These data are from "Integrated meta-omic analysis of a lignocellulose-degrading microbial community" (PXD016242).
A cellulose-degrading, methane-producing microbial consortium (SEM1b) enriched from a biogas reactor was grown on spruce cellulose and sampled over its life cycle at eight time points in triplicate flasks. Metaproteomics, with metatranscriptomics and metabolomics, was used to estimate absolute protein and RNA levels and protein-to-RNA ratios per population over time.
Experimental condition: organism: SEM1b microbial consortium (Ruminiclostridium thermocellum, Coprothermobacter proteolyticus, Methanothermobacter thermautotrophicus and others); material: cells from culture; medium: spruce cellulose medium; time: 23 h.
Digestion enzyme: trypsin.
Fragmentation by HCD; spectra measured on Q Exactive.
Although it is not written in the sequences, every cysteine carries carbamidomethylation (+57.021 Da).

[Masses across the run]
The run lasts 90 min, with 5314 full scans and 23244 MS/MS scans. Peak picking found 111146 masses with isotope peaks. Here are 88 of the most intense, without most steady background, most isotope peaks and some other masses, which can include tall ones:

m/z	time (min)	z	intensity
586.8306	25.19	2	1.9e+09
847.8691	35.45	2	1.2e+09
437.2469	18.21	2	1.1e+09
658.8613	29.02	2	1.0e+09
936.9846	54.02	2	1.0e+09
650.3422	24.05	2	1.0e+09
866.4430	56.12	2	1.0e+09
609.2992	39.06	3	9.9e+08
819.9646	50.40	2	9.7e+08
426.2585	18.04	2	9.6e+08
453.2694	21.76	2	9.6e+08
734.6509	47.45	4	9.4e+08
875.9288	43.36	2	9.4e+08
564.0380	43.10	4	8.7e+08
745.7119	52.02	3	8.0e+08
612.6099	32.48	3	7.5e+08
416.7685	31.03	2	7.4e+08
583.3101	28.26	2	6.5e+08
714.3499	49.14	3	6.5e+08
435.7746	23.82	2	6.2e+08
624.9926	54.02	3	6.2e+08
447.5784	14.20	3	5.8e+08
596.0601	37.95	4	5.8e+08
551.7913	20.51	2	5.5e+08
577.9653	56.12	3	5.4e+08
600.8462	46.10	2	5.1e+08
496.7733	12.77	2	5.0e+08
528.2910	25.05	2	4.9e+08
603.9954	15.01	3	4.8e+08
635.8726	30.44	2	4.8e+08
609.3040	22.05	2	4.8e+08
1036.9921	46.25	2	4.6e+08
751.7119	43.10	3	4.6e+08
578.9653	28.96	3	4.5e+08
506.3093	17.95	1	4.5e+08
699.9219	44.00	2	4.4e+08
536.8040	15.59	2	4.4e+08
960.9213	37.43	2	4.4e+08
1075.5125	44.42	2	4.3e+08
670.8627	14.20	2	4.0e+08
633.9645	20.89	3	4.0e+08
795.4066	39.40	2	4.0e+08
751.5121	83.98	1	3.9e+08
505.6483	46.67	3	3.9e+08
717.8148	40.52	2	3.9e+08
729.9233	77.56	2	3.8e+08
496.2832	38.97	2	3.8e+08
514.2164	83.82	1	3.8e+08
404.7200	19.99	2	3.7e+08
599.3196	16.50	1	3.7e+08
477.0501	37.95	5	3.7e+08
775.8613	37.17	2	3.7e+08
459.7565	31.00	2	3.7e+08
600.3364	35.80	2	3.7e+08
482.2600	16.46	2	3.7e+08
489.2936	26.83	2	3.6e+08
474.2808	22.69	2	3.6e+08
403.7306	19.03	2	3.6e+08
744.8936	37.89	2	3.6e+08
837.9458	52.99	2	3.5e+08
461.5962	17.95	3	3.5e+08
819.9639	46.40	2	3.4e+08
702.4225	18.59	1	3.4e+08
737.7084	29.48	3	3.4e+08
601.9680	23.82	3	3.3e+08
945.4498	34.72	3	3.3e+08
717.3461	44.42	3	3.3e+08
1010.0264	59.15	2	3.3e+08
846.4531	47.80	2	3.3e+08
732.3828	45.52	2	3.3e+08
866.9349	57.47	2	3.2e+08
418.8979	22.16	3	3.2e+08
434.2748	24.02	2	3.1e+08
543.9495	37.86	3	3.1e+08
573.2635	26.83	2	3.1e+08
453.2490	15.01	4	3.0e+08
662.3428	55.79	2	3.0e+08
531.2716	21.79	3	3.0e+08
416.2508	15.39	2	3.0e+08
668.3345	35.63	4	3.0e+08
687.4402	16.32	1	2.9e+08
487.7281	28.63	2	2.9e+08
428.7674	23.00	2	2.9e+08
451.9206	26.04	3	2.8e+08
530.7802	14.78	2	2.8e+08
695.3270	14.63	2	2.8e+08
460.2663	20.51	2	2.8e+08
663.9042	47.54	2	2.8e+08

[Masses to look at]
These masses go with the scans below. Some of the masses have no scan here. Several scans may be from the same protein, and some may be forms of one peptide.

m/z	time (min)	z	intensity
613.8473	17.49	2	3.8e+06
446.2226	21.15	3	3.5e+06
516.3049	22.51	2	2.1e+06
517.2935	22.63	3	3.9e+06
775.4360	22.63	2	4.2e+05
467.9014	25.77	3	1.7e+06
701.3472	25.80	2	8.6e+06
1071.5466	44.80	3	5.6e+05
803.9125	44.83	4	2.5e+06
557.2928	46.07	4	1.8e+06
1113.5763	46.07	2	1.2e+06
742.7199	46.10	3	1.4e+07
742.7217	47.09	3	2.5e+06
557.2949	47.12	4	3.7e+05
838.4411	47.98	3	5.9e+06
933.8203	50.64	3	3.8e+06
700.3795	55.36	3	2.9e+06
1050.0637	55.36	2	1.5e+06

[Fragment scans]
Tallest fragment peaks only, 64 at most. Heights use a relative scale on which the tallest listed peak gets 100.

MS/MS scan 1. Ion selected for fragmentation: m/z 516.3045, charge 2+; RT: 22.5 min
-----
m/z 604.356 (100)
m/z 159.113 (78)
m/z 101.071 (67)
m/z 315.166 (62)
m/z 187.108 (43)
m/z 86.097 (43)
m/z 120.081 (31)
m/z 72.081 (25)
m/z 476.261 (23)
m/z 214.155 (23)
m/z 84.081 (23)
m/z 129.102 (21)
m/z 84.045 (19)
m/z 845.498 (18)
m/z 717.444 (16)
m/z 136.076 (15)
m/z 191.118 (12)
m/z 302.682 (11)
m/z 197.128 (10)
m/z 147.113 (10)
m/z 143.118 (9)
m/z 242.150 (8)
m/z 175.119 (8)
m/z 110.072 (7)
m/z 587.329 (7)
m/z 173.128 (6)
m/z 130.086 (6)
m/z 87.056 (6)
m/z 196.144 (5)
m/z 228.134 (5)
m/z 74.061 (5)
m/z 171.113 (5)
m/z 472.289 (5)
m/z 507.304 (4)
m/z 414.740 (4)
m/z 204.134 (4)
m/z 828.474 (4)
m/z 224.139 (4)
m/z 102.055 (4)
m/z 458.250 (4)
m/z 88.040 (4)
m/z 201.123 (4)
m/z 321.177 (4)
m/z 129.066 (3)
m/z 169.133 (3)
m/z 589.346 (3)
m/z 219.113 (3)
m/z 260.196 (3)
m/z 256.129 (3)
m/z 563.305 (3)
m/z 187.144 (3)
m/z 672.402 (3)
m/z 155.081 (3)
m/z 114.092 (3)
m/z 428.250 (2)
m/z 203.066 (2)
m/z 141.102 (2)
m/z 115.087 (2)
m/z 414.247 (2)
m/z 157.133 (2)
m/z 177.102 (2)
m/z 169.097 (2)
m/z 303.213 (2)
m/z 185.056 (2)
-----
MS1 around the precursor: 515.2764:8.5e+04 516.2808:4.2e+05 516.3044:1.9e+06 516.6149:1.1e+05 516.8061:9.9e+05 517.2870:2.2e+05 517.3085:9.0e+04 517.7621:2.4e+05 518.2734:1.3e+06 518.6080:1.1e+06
Assigned peaks: imm V at 72.081 | imm Q-NH3 at 84.045 | imm K-NH3 at 84.081 | imm L/I at 86.097 | imm Q at 101.071 | imm F at 120.081 | y1-H2O at 129.102 | y1-NH3 at 130.086 | y1 at 147.113 | internal-PG at 155.081 | a2 at 159.113 | b2-H2O at 169.097 | b2 at 187.108 | internal-QI-CO at 214.155 | internal-VQ at 228.134 | internal-QI at 242.150 | y5(2+) at 302.682 | y2 at 303.213 | b3 at 315.166 | y7-NH3(2+) at 414.740 | b4 at 428.250 | internal-PGFR at 458.250 | y4 at 507.304 | y5-NH3 at 587.329 | y5 at 604.356 | y6 at 717.444 | y7-NH3 at 828.474 | y7 at 845.498
Putative peptide: SVQIPGFRK
Confidence: very likely, 95%

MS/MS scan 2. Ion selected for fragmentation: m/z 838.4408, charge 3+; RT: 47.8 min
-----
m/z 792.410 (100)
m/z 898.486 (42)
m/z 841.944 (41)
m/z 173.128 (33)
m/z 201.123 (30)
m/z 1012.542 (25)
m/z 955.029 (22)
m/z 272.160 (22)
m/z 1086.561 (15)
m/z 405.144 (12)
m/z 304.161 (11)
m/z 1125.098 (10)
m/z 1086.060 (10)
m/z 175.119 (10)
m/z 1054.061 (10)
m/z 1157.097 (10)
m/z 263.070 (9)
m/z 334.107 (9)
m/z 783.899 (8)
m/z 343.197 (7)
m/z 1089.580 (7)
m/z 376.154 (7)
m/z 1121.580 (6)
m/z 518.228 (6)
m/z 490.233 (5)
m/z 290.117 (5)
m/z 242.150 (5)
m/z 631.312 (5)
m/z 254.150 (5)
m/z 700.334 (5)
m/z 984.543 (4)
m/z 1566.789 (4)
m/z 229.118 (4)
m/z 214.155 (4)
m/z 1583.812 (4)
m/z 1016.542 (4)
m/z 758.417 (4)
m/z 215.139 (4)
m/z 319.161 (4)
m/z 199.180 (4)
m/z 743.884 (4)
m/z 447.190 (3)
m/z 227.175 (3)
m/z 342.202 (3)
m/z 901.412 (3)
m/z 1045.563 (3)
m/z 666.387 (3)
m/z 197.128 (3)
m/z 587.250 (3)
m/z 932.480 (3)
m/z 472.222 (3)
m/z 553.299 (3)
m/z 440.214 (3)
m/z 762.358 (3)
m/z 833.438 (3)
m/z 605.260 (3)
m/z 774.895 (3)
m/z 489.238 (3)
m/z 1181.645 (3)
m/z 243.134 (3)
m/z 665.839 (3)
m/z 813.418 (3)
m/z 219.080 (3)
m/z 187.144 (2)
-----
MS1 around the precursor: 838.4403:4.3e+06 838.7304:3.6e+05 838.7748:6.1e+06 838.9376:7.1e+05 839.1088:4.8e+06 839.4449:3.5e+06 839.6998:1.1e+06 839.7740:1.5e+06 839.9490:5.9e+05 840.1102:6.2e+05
Assigned peaks: a2 at 173.128 | y1 at 175.119 | internal-VP at 197.128 | internal-LL-CO at 199.180 | b2 at 201.123 | internal-EI-CO at 215.139 | internal-AM[Oxidation] at 219.080 | internal-LL at 227.175 | internal-DL at 229.118 | internal-VAA at 242.150 | internal-EI at 243.134 | b3-H2O at 254.150 | internal-M[Oxidation]D at 263.070 | b3 at 272.160 | internal-AAM[Oxidation] at 290.117 | y2 at 304.161 | internal-AM[Oxidation]D at 334.107 | internal-DLL at 342.202 | b4 at 343.197 | internal-M[Oxidation]DL at 376.154 | internal-AAM[Oxidation]D at 405.144 | internal-PGVGE at 440.214 | internal-AM[Oxidation]DL at 447.190 | b5-H2O at 472.222 | internal-M[Oxidation]DLL at 489.238 | b5 at 490.233 | internal-PGVGEI at 553.299 | b6-H2O at 587.250 | b6 at 605.260 | y12(2+) at 665.839 | b7-H2O at 700.334 | y14(2+) at 743.884 | y15-NH3(2+) at 783.899 | y15(2+) at 792.410 | b8-H2O at 813.418 | y16-NH3(2+) at 833.438 | y16(2+) at 841.944 | y17(2+) at 898.486 | y8-NH3 at 901.412 | y18(2+) at 955.029 | y19(2+) at 1012.542 | y20-CH4SO(2+) at 1054.061 | y20(2+) at 1086.060 | y20(2+) isotope at 1086.561 | y21-CH4SO(2+) at 1089.580 | y21(2+) at 1121.580 | y22-CH4SO(2+) at 1125.098 | y22(2+) at 1157.097 | y15-NH3 at 1566.789 | y15 at 1583.812
Putative peptide: TVAAM[Oxidation]DLLVPGVGEIIGGSQREER
Confidence: near certain, 99%

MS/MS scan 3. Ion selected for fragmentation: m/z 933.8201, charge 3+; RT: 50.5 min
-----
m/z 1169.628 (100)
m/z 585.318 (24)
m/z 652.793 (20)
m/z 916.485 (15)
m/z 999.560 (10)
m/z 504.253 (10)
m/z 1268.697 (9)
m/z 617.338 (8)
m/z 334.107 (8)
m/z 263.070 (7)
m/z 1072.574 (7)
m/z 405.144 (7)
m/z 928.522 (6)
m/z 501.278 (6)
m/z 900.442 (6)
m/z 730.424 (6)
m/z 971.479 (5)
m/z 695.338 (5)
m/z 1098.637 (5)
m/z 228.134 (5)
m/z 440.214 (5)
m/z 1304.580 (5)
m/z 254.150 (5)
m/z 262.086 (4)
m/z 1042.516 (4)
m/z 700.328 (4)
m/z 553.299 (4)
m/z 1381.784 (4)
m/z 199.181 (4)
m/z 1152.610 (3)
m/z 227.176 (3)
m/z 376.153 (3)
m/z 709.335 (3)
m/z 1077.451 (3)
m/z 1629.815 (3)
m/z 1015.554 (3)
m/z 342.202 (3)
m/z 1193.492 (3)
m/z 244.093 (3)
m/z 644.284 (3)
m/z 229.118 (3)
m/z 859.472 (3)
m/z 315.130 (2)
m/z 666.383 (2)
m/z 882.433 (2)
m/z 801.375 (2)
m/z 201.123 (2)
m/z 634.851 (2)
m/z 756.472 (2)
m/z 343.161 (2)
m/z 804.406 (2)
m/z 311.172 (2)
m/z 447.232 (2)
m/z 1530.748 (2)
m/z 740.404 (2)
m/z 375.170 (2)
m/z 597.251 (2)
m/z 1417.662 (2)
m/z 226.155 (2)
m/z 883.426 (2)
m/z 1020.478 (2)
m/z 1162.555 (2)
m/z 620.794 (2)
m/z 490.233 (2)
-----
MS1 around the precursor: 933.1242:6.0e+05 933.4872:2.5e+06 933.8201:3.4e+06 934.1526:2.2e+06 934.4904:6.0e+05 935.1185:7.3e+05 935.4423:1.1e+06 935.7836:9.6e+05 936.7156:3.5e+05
Assigned peaks: internal-LL-CO at 199.181 | internal-TV at 201.123 | internal-LL at 227.176 | b2 at 228.134 | internal-DL at 229.118 | internal-VPG at 254.150 | internal-M[Oxidation]D at 263.070 | internal-PGVG at 311.172 | internal-AM[Oxidation]D at 334.107 | internal-DLL at 342.202 | b3 at 343.161 | internal-M[Oxidation]DL at 376.153 | internal-AAM[Oxidation]D at 405.144 | internal-PGVGE at 440.214 | y4 at 447.232 | y5 at 504.253 | internal-PGVGEI at 553.299 | y12(2+) at 585.318 | y6 at 617.338 | y13(2+) at 634.851 | b12-NH3(2+) at 644.284 | b12(2+) at 652.793 | b6 at 700.328 | b13(2+) at 709.335 | y7 at 730.424 | b7 at 801.375 | y8 at 859.472 | b8-H2O at 882.433 | b8 at 900.442 | y9 at 916.485 | b9 at 971.479 | y10 at 1015.554 | b10 at 1042.516 | y11 at 1072.574 | y12-NH3 at 1152.610 | y12 at 1169.628 | y13 at 1268.697 | b12 at 1304.580 | y14 at 1381.784 | b13 at 1417.662 | b14 at 1530.748 | b15 at 1629.815
Putative peptide: LNDDNKTVAAM[Oxidation]DLLVPGVGEIIGGSQR picked at isotope +1
Confidence: near certain, 99%

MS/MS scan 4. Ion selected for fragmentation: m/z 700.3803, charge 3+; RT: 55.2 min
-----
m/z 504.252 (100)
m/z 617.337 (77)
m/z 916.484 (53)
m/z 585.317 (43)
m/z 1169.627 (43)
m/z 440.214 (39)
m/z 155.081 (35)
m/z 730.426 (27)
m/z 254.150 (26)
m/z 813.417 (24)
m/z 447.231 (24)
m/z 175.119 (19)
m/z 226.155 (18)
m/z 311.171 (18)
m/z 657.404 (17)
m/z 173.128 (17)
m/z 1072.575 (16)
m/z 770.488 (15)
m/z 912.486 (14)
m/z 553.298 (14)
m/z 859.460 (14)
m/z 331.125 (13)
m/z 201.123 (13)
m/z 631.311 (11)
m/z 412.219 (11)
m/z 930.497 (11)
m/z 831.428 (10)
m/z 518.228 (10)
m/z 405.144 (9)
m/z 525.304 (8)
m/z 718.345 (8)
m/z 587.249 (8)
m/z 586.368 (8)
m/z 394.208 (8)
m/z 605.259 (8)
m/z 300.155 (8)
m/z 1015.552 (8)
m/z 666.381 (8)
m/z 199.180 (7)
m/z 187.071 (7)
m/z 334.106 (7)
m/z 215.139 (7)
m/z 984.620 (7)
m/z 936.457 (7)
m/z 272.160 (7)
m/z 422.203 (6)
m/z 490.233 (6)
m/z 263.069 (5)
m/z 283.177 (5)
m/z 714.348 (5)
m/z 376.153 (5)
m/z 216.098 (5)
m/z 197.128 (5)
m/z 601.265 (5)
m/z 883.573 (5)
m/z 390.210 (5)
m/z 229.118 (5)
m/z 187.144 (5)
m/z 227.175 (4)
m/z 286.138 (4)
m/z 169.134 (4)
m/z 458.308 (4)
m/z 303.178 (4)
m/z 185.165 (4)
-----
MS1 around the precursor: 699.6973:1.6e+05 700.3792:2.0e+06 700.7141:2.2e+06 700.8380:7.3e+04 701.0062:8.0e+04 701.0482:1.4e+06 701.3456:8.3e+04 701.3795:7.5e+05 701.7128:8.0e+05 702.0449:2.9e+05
Compared with scan 2, this peptide measures about 414.18 Da lighter. Shared peaks include scan 2's b2, b3, b5, b6 and y1. Shifted by that mass, divided by the ion's charge: that scan's y15 to 1169.627 (y12 here), y15(2+) to 585.317 (y12(2+) here).
Assigned peaks: internal-PG at 155.081 | internal-VP-CO at 169.134 | a2 at 173.128 | y1 at 175.119 | internal-GE at 187.071 | internal-VP at 197.128 | internal-LL-CO at 199.180 | b2 at 201.123 | internal-SQ at 216.098 | internal-LL at 227.175 | internal-DL at 229.118 | b3-H2O at 254.150 | internal-M[Oxidation]D at 263.069 | b3 at 272.160 | internal-VGE at 286.138 | internal-GEI at 300.155 | y2 at 303.178 | internal-PGVG at 311.171 | internal-AM[Oxidation]D at 334.106 | internal-M[Oxidation]DL at 376.153 | y3 at 390.210 | internal-AAM[Oxidation]D at 405.144 | internal-PGVGE at 440.214 | y4 at 447.231 | b5 at 490.233 | y5 at 504.252 | internal-PGVGEI at 553.298 | y12(2+) at 585.317 | b6-H2O at 587.249 | b6 at 605.259 | y6 at 617.337 | b7 at 718.345 | y7 at 730.426 | b8-H2O at 813.417 | b8 at 831.428 | y8 at 859.460 | b9-H2O at 912.486 | y9 at 916.484 | b9 at 930.497 | y10 at 1015.552 | y11 at 1072.575 | y12 at 1169.627
Putative peptide: TVAAM[Oxidation]DLLVPGVGEIIGGSQR
Confidence: near certain, 99%

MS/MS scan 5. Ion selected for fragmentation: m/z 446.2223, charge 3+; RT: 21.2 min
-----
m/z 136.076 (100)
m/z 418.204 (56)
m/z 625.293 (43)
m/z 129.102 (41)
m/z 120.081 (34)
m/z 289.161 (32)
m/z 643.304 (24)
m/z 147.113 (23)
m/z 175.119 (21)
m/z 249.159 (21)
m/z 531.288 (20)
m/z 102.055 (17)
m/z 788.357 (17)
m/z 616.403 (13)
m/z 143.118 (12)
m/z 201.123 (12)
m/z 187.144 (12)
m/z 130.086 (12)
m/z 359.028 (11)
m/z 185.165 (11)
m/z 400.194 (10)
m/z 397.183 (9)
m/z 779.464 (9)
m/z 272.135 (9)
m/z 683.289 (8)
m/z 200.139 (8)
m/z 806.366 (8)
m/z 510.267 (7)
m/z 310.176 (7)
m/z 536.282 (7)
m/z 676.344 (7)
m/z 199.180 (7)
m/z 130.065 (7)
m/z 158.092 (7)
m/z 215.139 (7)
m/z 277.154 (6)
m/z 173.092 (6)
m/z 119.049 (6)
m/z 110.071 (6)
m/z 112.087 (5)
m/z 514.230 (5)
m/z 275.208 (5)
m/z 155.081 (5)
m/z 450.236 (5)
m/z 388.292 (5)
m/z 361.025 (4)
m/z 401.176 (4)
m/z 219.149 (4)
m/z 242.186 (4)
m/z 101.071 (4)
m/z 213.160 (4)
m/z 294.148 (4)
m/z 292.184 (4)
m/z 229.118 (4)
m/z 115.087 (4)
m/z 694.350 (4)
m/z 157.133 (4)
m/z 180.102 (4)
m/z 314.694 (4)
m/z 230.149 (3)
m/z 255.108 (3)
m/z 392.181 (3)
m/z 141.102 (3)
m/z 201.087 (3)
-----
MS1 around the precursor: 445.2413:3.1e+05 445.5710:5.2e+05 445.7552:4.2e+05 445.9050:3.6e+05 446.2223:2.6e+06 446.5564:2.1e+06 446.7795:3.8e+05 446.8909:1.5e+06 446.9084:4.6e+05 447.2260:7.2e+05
Assigned peaks: a1 at 102.055 | imm R-NH3 at 112.087 | imm Y at 136.076 | y1-NH3 at 158.092 | y1 at 175.119 | internal-LD-CO at 201.123 | internal-LD at 229.118 | internal-YL-CO at 249.159 | y2-NH3 at 272.135 | internal-YL at 277.154 | y2 at 289.161 | internal-LDY at 392.181 | b3-H2O at 397.183 | y3-H2O at 400.194 | y3-NH3 at 401.176 | y3 at 418.204 | b4-H2O at 510.267 | y4 at 531.288 | b5-H2O at 625.293 | b5 at 643.304 | y5-H2O at 676.344 | y5 at 694.350 | b6-H2O at 788.357 | b6 at 806.366
Putative peptide: EERLDYLENR
Confidence: near certain, 99%

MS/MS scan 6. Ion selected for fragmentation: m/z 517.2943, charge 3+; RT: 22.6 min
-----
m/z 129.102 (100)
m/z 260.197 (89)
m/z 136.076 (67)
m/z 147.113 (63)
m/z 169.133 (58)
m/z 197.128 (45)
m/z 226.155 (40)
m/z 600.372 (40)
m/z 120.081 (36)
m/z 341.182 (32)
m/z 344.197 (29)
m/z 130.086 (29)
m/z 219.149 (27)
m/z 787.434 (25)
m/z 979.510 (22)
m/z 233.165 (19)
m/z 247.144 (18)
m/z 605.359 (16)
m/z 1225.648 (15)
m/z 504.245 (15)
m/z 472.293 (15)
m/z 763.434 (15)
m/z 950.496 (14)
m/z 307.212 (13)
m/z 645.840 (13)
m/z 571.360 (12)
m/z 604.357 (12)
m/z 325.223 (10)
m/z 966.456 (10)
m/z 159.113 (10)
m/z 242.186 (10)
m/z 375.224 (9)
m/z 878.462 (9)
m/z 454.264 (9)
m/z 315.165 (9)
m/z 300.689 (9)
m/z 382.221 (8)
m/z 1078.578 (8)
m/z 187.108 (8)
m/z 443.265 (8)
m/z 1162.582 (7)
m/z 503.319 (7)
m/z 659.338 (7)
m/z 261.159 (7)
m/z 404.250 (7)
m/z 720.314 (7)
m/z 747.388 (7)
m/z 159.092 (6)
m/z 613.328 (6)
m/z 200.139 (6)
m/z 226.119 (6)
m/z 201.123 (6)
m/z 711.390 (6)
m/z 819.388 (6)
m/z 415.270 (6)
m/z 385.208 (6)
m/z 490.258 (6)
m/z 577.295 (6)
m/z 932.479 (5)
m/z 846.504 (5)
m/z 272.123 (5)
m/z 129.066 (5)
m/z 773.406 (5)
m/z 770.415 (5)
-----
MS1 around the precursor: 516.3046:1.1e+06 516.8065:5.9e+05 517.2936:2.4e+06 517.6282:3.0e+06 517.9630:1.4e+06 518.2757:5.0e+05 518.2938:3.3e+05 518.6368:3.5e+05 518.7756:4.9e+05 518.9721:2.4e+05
Assigned peaks: imm F at 120.081 | y1-H2O at 129.102 | y1-NH3 at 130.086 | imm Y at 136.076 | y1 at 147.113 | internal-PV-CO at 169.133 | internal-PV at 197.128 | internal-VT at 201.123 | internal-VF-CO at 219.149 | b2 at 226.155 | y2-H2O at 242.186 | internal-VF at 247.144 | y2 at 260.197 | y5(2+) at 300.689 | b3-H2O at 307.212 | b3 at 325.223 | internal-PKD at 341.182 | internal-PVF at 344.197 | y3 at 375.224 | y6(2+) at 382.221 | internal-PVFV at 443.265 | internal-PKDI at 454.264 | b4 at 472.293 | y8(2+) at 490.258 | y4 at 503.319 | internal-DYPK at 504.245 | b5 at 571.360 | y5 at 600.372 | y10(2+) at 613.328 | b11(2+) at 645.840 | internal-PVFVTD at 659.338 | y12(2+) at 711.390 | y6 at 763.434 | b7-NH3 at 770.415 | b7 at 787.434 | y7 at 878.462 | b8-H2O at 932.479 | b8 at 950.496 | y8 at 979.510 | y9 at 1078.578 | y10 at 1225.648
Putative peptide: KPVFVTDYPKDIK
Confidence: near certain, 99%

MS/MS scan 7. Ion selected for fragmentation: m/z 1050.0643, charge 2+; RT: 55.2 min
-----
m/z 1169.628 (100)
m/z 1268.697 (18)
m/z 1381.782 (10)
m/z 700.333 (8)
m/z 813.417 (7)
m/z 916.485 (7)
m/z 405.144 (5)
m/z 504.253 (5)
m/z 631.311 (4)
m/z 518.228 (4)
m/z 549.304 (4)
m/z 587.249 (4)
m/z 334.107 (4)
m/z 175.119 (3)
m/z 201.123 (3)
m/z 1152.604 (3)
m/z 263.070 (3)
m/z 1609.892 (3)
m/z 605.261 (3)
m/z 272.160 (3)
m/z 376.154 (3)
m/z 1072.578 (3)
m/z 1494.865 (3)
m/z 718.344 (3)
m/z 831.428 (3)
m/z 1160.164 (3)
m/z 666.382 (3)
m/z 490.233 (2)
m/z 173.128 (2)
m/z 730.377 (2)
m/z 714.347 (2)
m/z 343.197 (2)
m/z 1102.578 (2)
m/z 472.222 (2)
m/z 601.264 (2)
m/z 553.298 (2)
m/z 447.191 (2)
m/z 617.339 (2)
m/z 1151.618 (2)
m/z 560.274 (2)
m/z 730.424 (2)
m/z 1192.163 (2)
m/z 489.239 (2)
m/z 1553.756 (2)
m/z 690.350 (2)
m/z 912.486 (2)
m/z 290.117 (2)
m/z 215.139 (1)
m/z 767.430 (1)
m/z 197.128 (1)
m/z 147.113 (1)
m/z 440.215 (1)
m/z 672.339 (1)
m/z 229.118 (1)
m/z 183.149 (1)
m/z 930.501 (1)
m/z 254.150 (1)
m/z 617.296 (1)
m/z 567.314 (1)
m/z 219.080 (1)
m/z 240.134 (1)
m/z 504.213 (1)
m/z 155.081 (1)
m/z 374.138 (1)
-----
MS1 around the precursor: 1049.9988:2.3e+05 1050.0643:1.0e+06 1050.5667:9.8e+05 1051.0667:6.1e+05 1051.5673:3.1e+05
The same neutral mass as scan 4, at another charge and at about the same time. The peaks in common include scan 4's b9, y1, y5, y6, y7, y9, y11 and y12.
Assigned peaks: internal-PG at 155.081 | a2 at 173.128 | y1 at 175.119 | internal-VP at 197.128 | b2 at 201.123 | internal-AM[Oxidation] at 219.080 | internal-DL at 229.118 | b3-H2O at 254.150 | internal-M[Oxidation]D at 263.070 | b3 at 272.160 | internal-AAM[Oxidation] at 290.117 | internal-AM[Oxidation]D at 334.107 | b4 at 343.197 | internal-M[Oxidation]DL at 376.154 | internal-AAM[Oxidation]D at 405.144 | internal-PGVGE at 440.215 | internal-AM[Oxidation]DL at 447.191 | b5-H2O at 472.222 | internal-M[Oxidation]DLL at 489.239 | b5 at 490.233 | y5 at 504.253 | internal-PGVGEI at 553.298 | b6-H2O at 587.249 | b6 at 605.261 | y6 at 617.339 | a7 at 690.350 | b7-H2O at 700.333 | b7 at 718.344 | y7 at 730.424 | b8-CH4SO at 767.430 | b8-H2O at 813.417 | b8 at 831.428 | b9-H2O at 912.486 | y9 at 916.485 | b9 at 930.501 | y11 at 1072.578 | y12-H2O at 1151.618 | y12-NH3 at 1152.604 | y12 at 1169.628 | y13 at 1268.697 | y14 at 1381.782 | y15 at 1494.865 | y16 at 1609.892
Putative peptide: TVAAM[Oxidation]DLLVPGVGEIIGGSQR
Confidence: near certain, 99%

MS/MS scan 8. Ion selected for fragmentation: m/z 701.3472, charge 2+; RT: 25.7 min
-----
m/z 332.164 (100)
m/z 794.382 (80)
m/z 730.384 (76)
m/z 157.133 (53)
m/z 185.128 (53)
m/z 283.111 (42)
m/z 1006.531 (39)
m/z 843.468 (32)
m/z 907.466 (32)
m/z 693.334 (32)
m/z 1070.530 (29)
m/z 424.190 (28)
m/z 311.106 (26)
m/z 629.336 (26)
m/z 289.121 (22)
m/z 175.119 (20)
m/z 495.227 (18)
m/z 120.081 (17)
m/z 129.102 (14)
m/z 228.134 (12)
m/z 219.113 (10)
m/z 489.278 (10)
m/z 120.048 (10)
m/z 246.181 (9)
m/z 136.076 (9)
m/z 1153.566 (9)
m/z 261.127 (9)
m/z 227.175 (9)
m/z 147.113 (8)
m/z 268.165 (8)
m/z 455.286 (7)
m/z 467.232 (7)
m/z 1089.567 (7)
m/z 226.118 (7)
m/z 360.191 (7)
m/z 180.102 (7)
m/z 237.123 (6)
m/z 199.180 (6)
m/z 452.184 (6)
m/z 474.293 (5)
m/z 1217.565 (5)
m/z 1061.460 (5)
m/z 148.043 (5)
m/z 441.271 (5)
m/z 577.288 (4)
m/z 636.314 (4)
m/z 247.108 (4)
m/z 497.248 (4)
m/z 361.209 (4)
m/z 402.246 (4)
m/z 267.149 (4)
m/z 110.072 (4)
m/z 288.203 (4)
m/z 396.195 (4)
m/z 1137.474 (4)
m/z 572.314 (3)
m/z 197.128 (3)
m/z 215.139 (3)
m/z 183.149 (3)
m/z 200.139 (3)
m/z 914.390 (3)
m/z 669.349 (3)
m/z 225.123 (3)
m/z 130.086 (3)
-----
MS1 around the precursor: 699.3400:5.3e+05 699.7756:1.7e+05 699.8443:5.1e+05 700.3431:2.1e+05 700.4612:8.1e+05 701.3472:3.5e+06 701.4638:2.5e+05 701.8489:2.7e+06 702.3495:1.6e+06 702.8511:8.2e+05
Assigned peaks: imm Y at 136.076 | a2 at 157.133 | y1 at 175.119 | b2 at 185.128 | internal-IT-H2O at 197.128 | internal-NI-CO at 200.139 | internal-IT at 215.139 | internal-NI at 228.134 | internal-IM[Oxidation] at 261.127 | b3-CH4SO at 268.165 | internal-M[Oxidation]Y-CO at 283.111 | y2 at 288.203 | internal-M[Oxidation]Y at 311.106 | b3 at 332.164 | y3 at 402.246 | internal-IM[Oxidation]Y at 424.190 | a4 at 467.232 | y4 at 489.278 | b4 at 495.227 | y5-CH4SO at 572.314 | y6-CH4SO at 629.336 | y5 at 636.314 | p-CH4SO(2+) at 669.349 | y6 at 693.334 | y7-CH4SO at 730.384 | y7 at 794.382 | y8-CH4SO at 843.468 | y8 at 907.466 | y9-CH4SO at 1006.531 | y9 at 1070.530 | y10-CH4SO at 1153.566 | y10 at 1217.565
Putative peptide: AIM[Oxidation]YITGM[Oxidation]SNIR
Confidence: near certain, 99%

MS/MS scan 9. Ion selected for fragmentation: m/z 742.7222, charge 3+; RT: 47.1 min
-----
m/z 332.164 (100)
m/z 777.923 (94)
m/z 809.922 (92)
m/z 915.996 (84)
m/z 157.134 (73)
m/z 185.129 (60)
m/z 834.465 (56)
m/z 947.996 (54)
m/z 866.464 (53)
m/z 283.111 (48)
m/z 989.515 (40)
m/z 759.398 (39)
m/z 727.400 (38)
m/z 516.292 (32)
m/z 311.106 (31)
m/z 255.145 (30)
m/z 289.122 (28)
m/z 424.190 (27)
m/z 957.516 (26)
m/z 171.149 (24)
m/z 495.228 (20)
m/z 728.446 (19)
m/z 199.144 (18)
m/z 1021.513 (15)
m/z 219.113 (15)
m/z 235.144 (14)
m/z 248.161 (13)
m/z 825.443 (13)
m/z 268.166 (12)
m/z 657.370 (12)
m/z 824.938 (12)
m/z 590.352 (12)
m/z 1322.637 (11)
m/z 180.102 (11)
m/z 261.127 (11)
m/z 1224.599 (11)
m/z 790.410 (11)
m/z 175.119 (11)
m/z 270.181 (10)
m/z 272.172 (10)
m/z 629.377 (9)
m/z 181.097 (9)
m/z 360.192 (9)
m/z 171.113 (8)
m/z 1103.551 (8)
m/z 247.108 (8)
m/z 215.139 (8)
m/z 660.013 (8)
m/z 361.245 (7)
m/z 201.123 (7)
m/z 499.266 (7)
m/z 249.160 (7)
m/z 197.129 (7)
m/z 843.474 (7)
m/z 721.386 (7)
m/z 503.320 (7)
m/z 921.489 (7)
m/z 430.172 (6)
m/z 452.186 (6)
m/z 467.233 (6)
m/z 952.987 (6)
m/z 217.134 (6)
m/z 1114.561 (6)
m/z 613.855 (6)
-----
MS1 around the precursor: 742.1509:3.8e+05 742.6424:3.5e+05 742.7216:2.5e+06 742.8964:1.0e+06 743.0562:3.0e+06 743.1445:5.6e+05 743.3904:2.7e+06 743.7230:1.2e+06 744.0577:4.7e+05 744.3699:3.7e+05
Relative to scan 8, this peptide measures about 824.46 Da heavier. The peaks in common include scan 8's b2, b3, b4 and y1.
Assigned peaks: a2 at 157.134 | y1 at 175.119 | b2 at 185.129 | internal-IT-H2O at 197.129 | internal-IT at 215.139 | y2-NH3 at 255.145 | internal-IM[Oxidation] at 261.127 | b3-CH4SO at 268.166 | y2 at 272.172 | internal-M[Oxidation]Y-CO at 283.111 | internal-M[Oxidation]Y at 311.106 | b3 at 332.164 | internal-IM[Oxidation]Y at 424.190 | a4 at 467.233 | b4 at 495.228 | y4-NH3 at 499.266 | y4 at 516.292 | y10(2+) at 613.855 | y5 at 629.377 | y11(2+) at 657.370 | p-CH4SO(3+) at 721.386 | y13-CH4SO(2+) at 727.400 | y6 at 728.446 | y13(2+) at 759.398 | y14-CH4SO(2+) at 777.923 | y14(2+) at 809.922 | y15-CH4SO(2+) at 834.465 | y7 at 843.474 | y15(2+) at 866.464 | y16-CH4SO(2+) at 915.996 | y16(2+) at 947.996 | y17-CH4SO(2+) at 989.515 | y17(2+) at 1021.513
Putative peptide: AIM[Oxidation]YITGM[Oxidation]SNIRDVIPFPR
Confidence: near certain, 99%

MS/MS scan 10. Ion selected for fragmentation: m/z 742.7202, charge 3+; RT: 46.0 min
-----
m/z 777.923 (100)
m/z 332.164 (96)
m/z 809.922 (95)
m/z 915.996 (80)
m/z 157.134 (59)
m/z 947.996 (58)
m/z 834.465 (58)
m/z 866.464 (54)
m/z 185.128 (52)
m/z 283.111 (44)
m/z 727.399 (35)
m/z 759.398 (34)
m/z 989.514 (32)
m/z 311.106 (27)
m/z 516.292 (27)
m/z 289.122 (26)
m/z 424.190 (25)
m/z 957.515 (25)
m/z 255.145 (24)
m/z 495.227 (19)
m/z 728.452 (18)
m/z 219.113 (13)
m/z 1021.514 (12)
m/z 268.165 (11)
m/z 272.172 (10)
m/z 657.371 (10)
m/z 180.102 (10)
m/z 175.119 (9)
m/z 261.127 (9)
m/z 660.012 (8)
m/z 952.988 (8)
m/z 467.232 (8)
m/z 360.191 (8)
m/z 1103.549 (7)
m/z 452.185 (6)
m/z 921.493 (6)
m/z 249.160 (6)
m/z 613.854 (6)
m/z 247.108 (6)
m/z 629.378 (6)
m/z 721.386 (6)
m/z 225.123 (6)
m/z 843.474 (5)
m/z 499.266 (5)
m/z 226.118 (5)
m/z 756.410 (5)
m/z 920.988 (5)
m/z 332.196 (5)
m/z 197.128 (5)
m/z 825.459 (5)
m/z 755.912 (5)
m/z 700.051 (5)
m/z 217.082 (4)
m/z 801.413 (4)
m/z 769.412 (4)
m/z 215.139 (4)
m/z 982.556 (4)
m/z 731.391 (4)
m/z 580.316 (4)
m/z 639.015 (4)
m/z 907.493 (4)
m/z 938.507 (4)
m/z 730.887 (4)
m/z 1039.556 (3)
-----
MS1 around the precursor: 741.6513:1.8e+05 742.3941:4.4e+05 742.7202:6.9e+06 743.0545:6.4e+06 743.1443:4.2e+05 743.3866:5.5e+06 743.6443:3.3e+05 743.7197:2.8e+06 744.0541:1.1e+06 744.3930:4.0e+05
Same precursor as scan 9. Shared peaks include that scan's y7, y10(2+), y11(2+), y13(2+), y14(2+), y15(2+), y16(2+) and y17(2+).
Assigned peaks: a2 at 157.134 | y1 at 175.119 | b2 at 185.128 | internal-IT-H2O at 197.128 | internal-IT at 215.139 | y2-NH3 at 255.145 | internal-IM[Oxidation] at 261.127 | b3-CH4SO at 268.165 | y2 at 272.172 | internal-M[Oxidation]Y-CO at 283.111 | internal-M[Oxidation]Y at 311.106 | b3 at 332.164 | internal-IM[Oxidation]Y at 424.190 | a4 at 467.232 | b4 at 495.227 | y4-NH3 at 499.266 | y4 at 516.292 | y10(2+) at 613.854 | y5 at 629.378 | y11(2+) at 657.371 | p-CH4SO(3+) at 721.386 | y13-CH4SO(2+) at 727.399 | y6 at 728.452 | y12(2+) at 730.887 | y12(2+) isotope at 731.391 | y13(2+) at 759.398 | y14-CH4SO(2+) at 777.923 | y14-NH3(2+) at 801.413 | y14(2+) at 809.922 | y7-H2O at 825.459 | y15-CH4SO(2+) at 834.465 | y7 at 843.474 | y15(2+) at 866.464 | y16-CH4SO(2+) at 915.996 | y16(2+) at 947.996 | y8-NH3 at 982.556 | y17-CH4SO(2+) at 989.514 | y17(2+) at 1021.514
Putative peptide: AIM[Oxidation]YITGM[Oxidation]SNIRDVIPFPR
Confidence: near certain, 99%

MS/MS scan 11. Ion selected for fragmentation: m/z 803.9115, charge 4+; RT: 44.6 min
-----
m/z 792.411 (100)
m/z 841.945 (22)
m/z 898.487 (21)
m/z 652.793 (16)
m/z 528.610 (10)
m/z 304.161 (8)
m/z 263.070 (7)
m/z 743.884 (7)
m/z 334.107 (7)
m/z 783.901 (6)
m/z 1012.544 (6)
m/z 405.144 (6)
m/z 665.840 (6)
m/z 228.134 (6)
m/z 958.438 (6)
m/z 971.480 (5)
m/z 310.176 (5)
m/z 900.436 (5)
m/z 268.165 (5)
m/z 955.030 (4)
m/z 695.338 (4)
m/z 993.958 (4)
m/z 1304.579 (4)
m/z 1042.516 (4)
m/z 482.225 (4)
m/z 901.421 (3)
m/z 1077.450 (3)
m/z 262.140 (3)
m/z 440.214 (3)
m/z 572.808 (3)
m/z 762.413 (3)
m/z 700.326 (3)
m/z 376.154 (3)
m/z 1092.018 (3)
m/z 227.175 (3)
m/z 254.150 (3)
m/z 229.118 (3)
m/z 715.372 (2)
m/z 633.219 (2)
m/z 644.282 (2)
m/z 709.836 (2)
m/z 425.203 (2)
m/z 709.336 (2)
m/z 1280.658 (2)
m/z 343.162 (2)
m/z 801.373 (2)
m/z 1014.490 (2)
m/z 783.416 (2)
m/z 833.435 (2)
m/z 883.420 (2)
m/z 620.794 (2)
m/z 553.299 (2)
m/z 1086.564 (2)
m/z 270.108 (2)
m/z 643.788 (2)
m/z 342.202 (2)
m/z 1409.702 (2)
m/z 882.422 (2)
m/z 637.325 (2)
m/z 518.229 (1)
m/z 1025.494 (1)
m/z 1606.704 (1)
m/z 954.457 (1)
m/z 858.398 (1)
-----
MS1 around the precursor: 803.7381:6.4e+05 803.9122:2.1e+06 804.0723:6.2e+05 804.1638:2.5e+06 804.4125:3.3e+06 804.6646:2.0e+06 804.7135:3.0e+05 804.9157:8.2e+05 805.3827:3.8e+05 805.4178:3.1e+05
Compared with scan 2, the neutral mass is about 699.32 Da heavier. Recurring here: scan 2's y2, y12(2+), y14(2+), y15(2+), y16(2+), y17(2+), y18(2+) and y19(2+). Shifted by that mass: that scan's b2 to 900.436 (b8 here), b3 to 971.480 (b9 here), b4 to 1042.516 (b10 here), b6 to 1304.579 (b12 here).
Assigned peaks: internal-LL at 227.175 | b2 at 228.134 | internal-DL at 229.118 | internal-VPG at 254.150 | internal-M[Oxidation]D at 263.070 | y2 at 304.161 | internal-AM[Oxidation]D at 334.107 | internal-DLL at 342.202 | b3 at 343.162 | internal-M[Oxidation]DL at 376.154 | internal-AAM[Oxidation]D at 405.144 | internal-PGVGE at 440.214 | y15(3+) at 528.610 | internal-PGVGEI at 553.299 | y10(2+) at 572.808 | y11(2+) at 637.325 | b12-H2O(2+) at 643.788 | b12-NH3(2+) at 644.282 | b12(2+) at 652.793 | y12(2+) at 665.840 | b6 at 700.326 | b13(2+) at 709.336 | b13(2+) isotope at 709.836 | y13(2+) at 715.372 | y14(2+) at 743.884 | y15-NH3(2+) at 783.901 | y15(2+) at 792.411 | b7 at 801.373 | y16-NH3(2+) at 833.435 | y16(2+) at 841.945 | b8-NH3 at 883.420 | y17(2+) at 898.487 | b8 at 900.436 | b9-NH3 at 954.457 | y18(2+) at 955.030 | b9 at 971.480 | y19(2+) at 1012.544 | y9-NH3 at 1014.490 | b10-NH3 at 1025.494 | b10 at 1042.516 | b12 at 1304.579
Putative peptide: LNDDNKTVAAM[Oxidation]DLLVPGVGEIIGGSQREER
Confidence: near certain, 99%

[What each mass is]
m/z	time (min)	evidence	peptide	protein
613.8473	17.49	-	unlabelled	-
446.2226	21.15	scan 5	EERLDYLENR	asnS
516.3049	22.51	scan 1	SVQIPGFRK	tig
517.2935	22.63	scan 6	KPVFVTDYPKDIK	asnS
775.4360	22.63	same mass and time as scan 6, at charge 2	KPVFVTDYPKDIK	asnS
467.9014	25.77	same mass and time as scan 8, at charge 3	AIM[Oxidation]YITGM[Oxidation]SNIR	asnS
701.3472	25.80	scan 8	AIM[Oxidation]YITGM[Oxidation]SNIR	asnS
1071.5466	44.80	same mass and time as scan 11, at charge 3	LNDDNKTVAAM[Oxidation]DLLVPGVGEIIGGSQREER	asnS
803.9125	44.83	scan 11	LNDDNKTVAAM[Oxidation]DLLVPGVGEIIGGSQREER	asnS
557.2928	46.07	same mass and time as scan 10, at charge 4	AIM[Oxidation]YITGM[Oxidation]SNIRDVIPFPR	asnS
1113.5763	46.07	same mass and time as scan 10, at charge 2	AIM[Oxidation]YITGM[Oxidation]SNIRDVIPFPR	asnS
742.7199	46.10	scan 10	AIM[Oxidation]YITGM[Oxidation]SNIRDVIPFPR	asnS
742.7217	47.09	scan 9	AIM[Oxidation]YITGM[Oxidation]SNIRDVIPFPR	asnS
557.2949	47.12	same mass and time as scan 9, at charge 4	AIM[Oxidation]YITGM[Oxidation]SNIRDVIPFPR	asnS
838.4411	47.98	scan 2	TVAAM[Oxidation]DLLVPGVGEIIGGSQREER	asnS
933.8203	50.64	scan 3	LNDDNKTVAAM[Oxidation]DLLVPGVGEIIGGSQR picked at isotope +1	asnS
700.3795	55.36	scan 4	TVAAM[Oxidation]DLLVPGVGEIIGGSQR	asnS
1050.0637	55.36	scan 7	TVAAM[Oxidation]DLLVPGVGEIIGGSQR	asnS

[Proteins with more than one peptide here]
- Scans 2, 3, 4, 5, 6, 7, 8, 9, 10 and 11: 8 peptides of Asparagine--tRNA ligase (asnS, A3DBI2, Acetivibrio thermocellus). These scans cover residues 350-362, 368-404 and 439-457 of its 464 residues.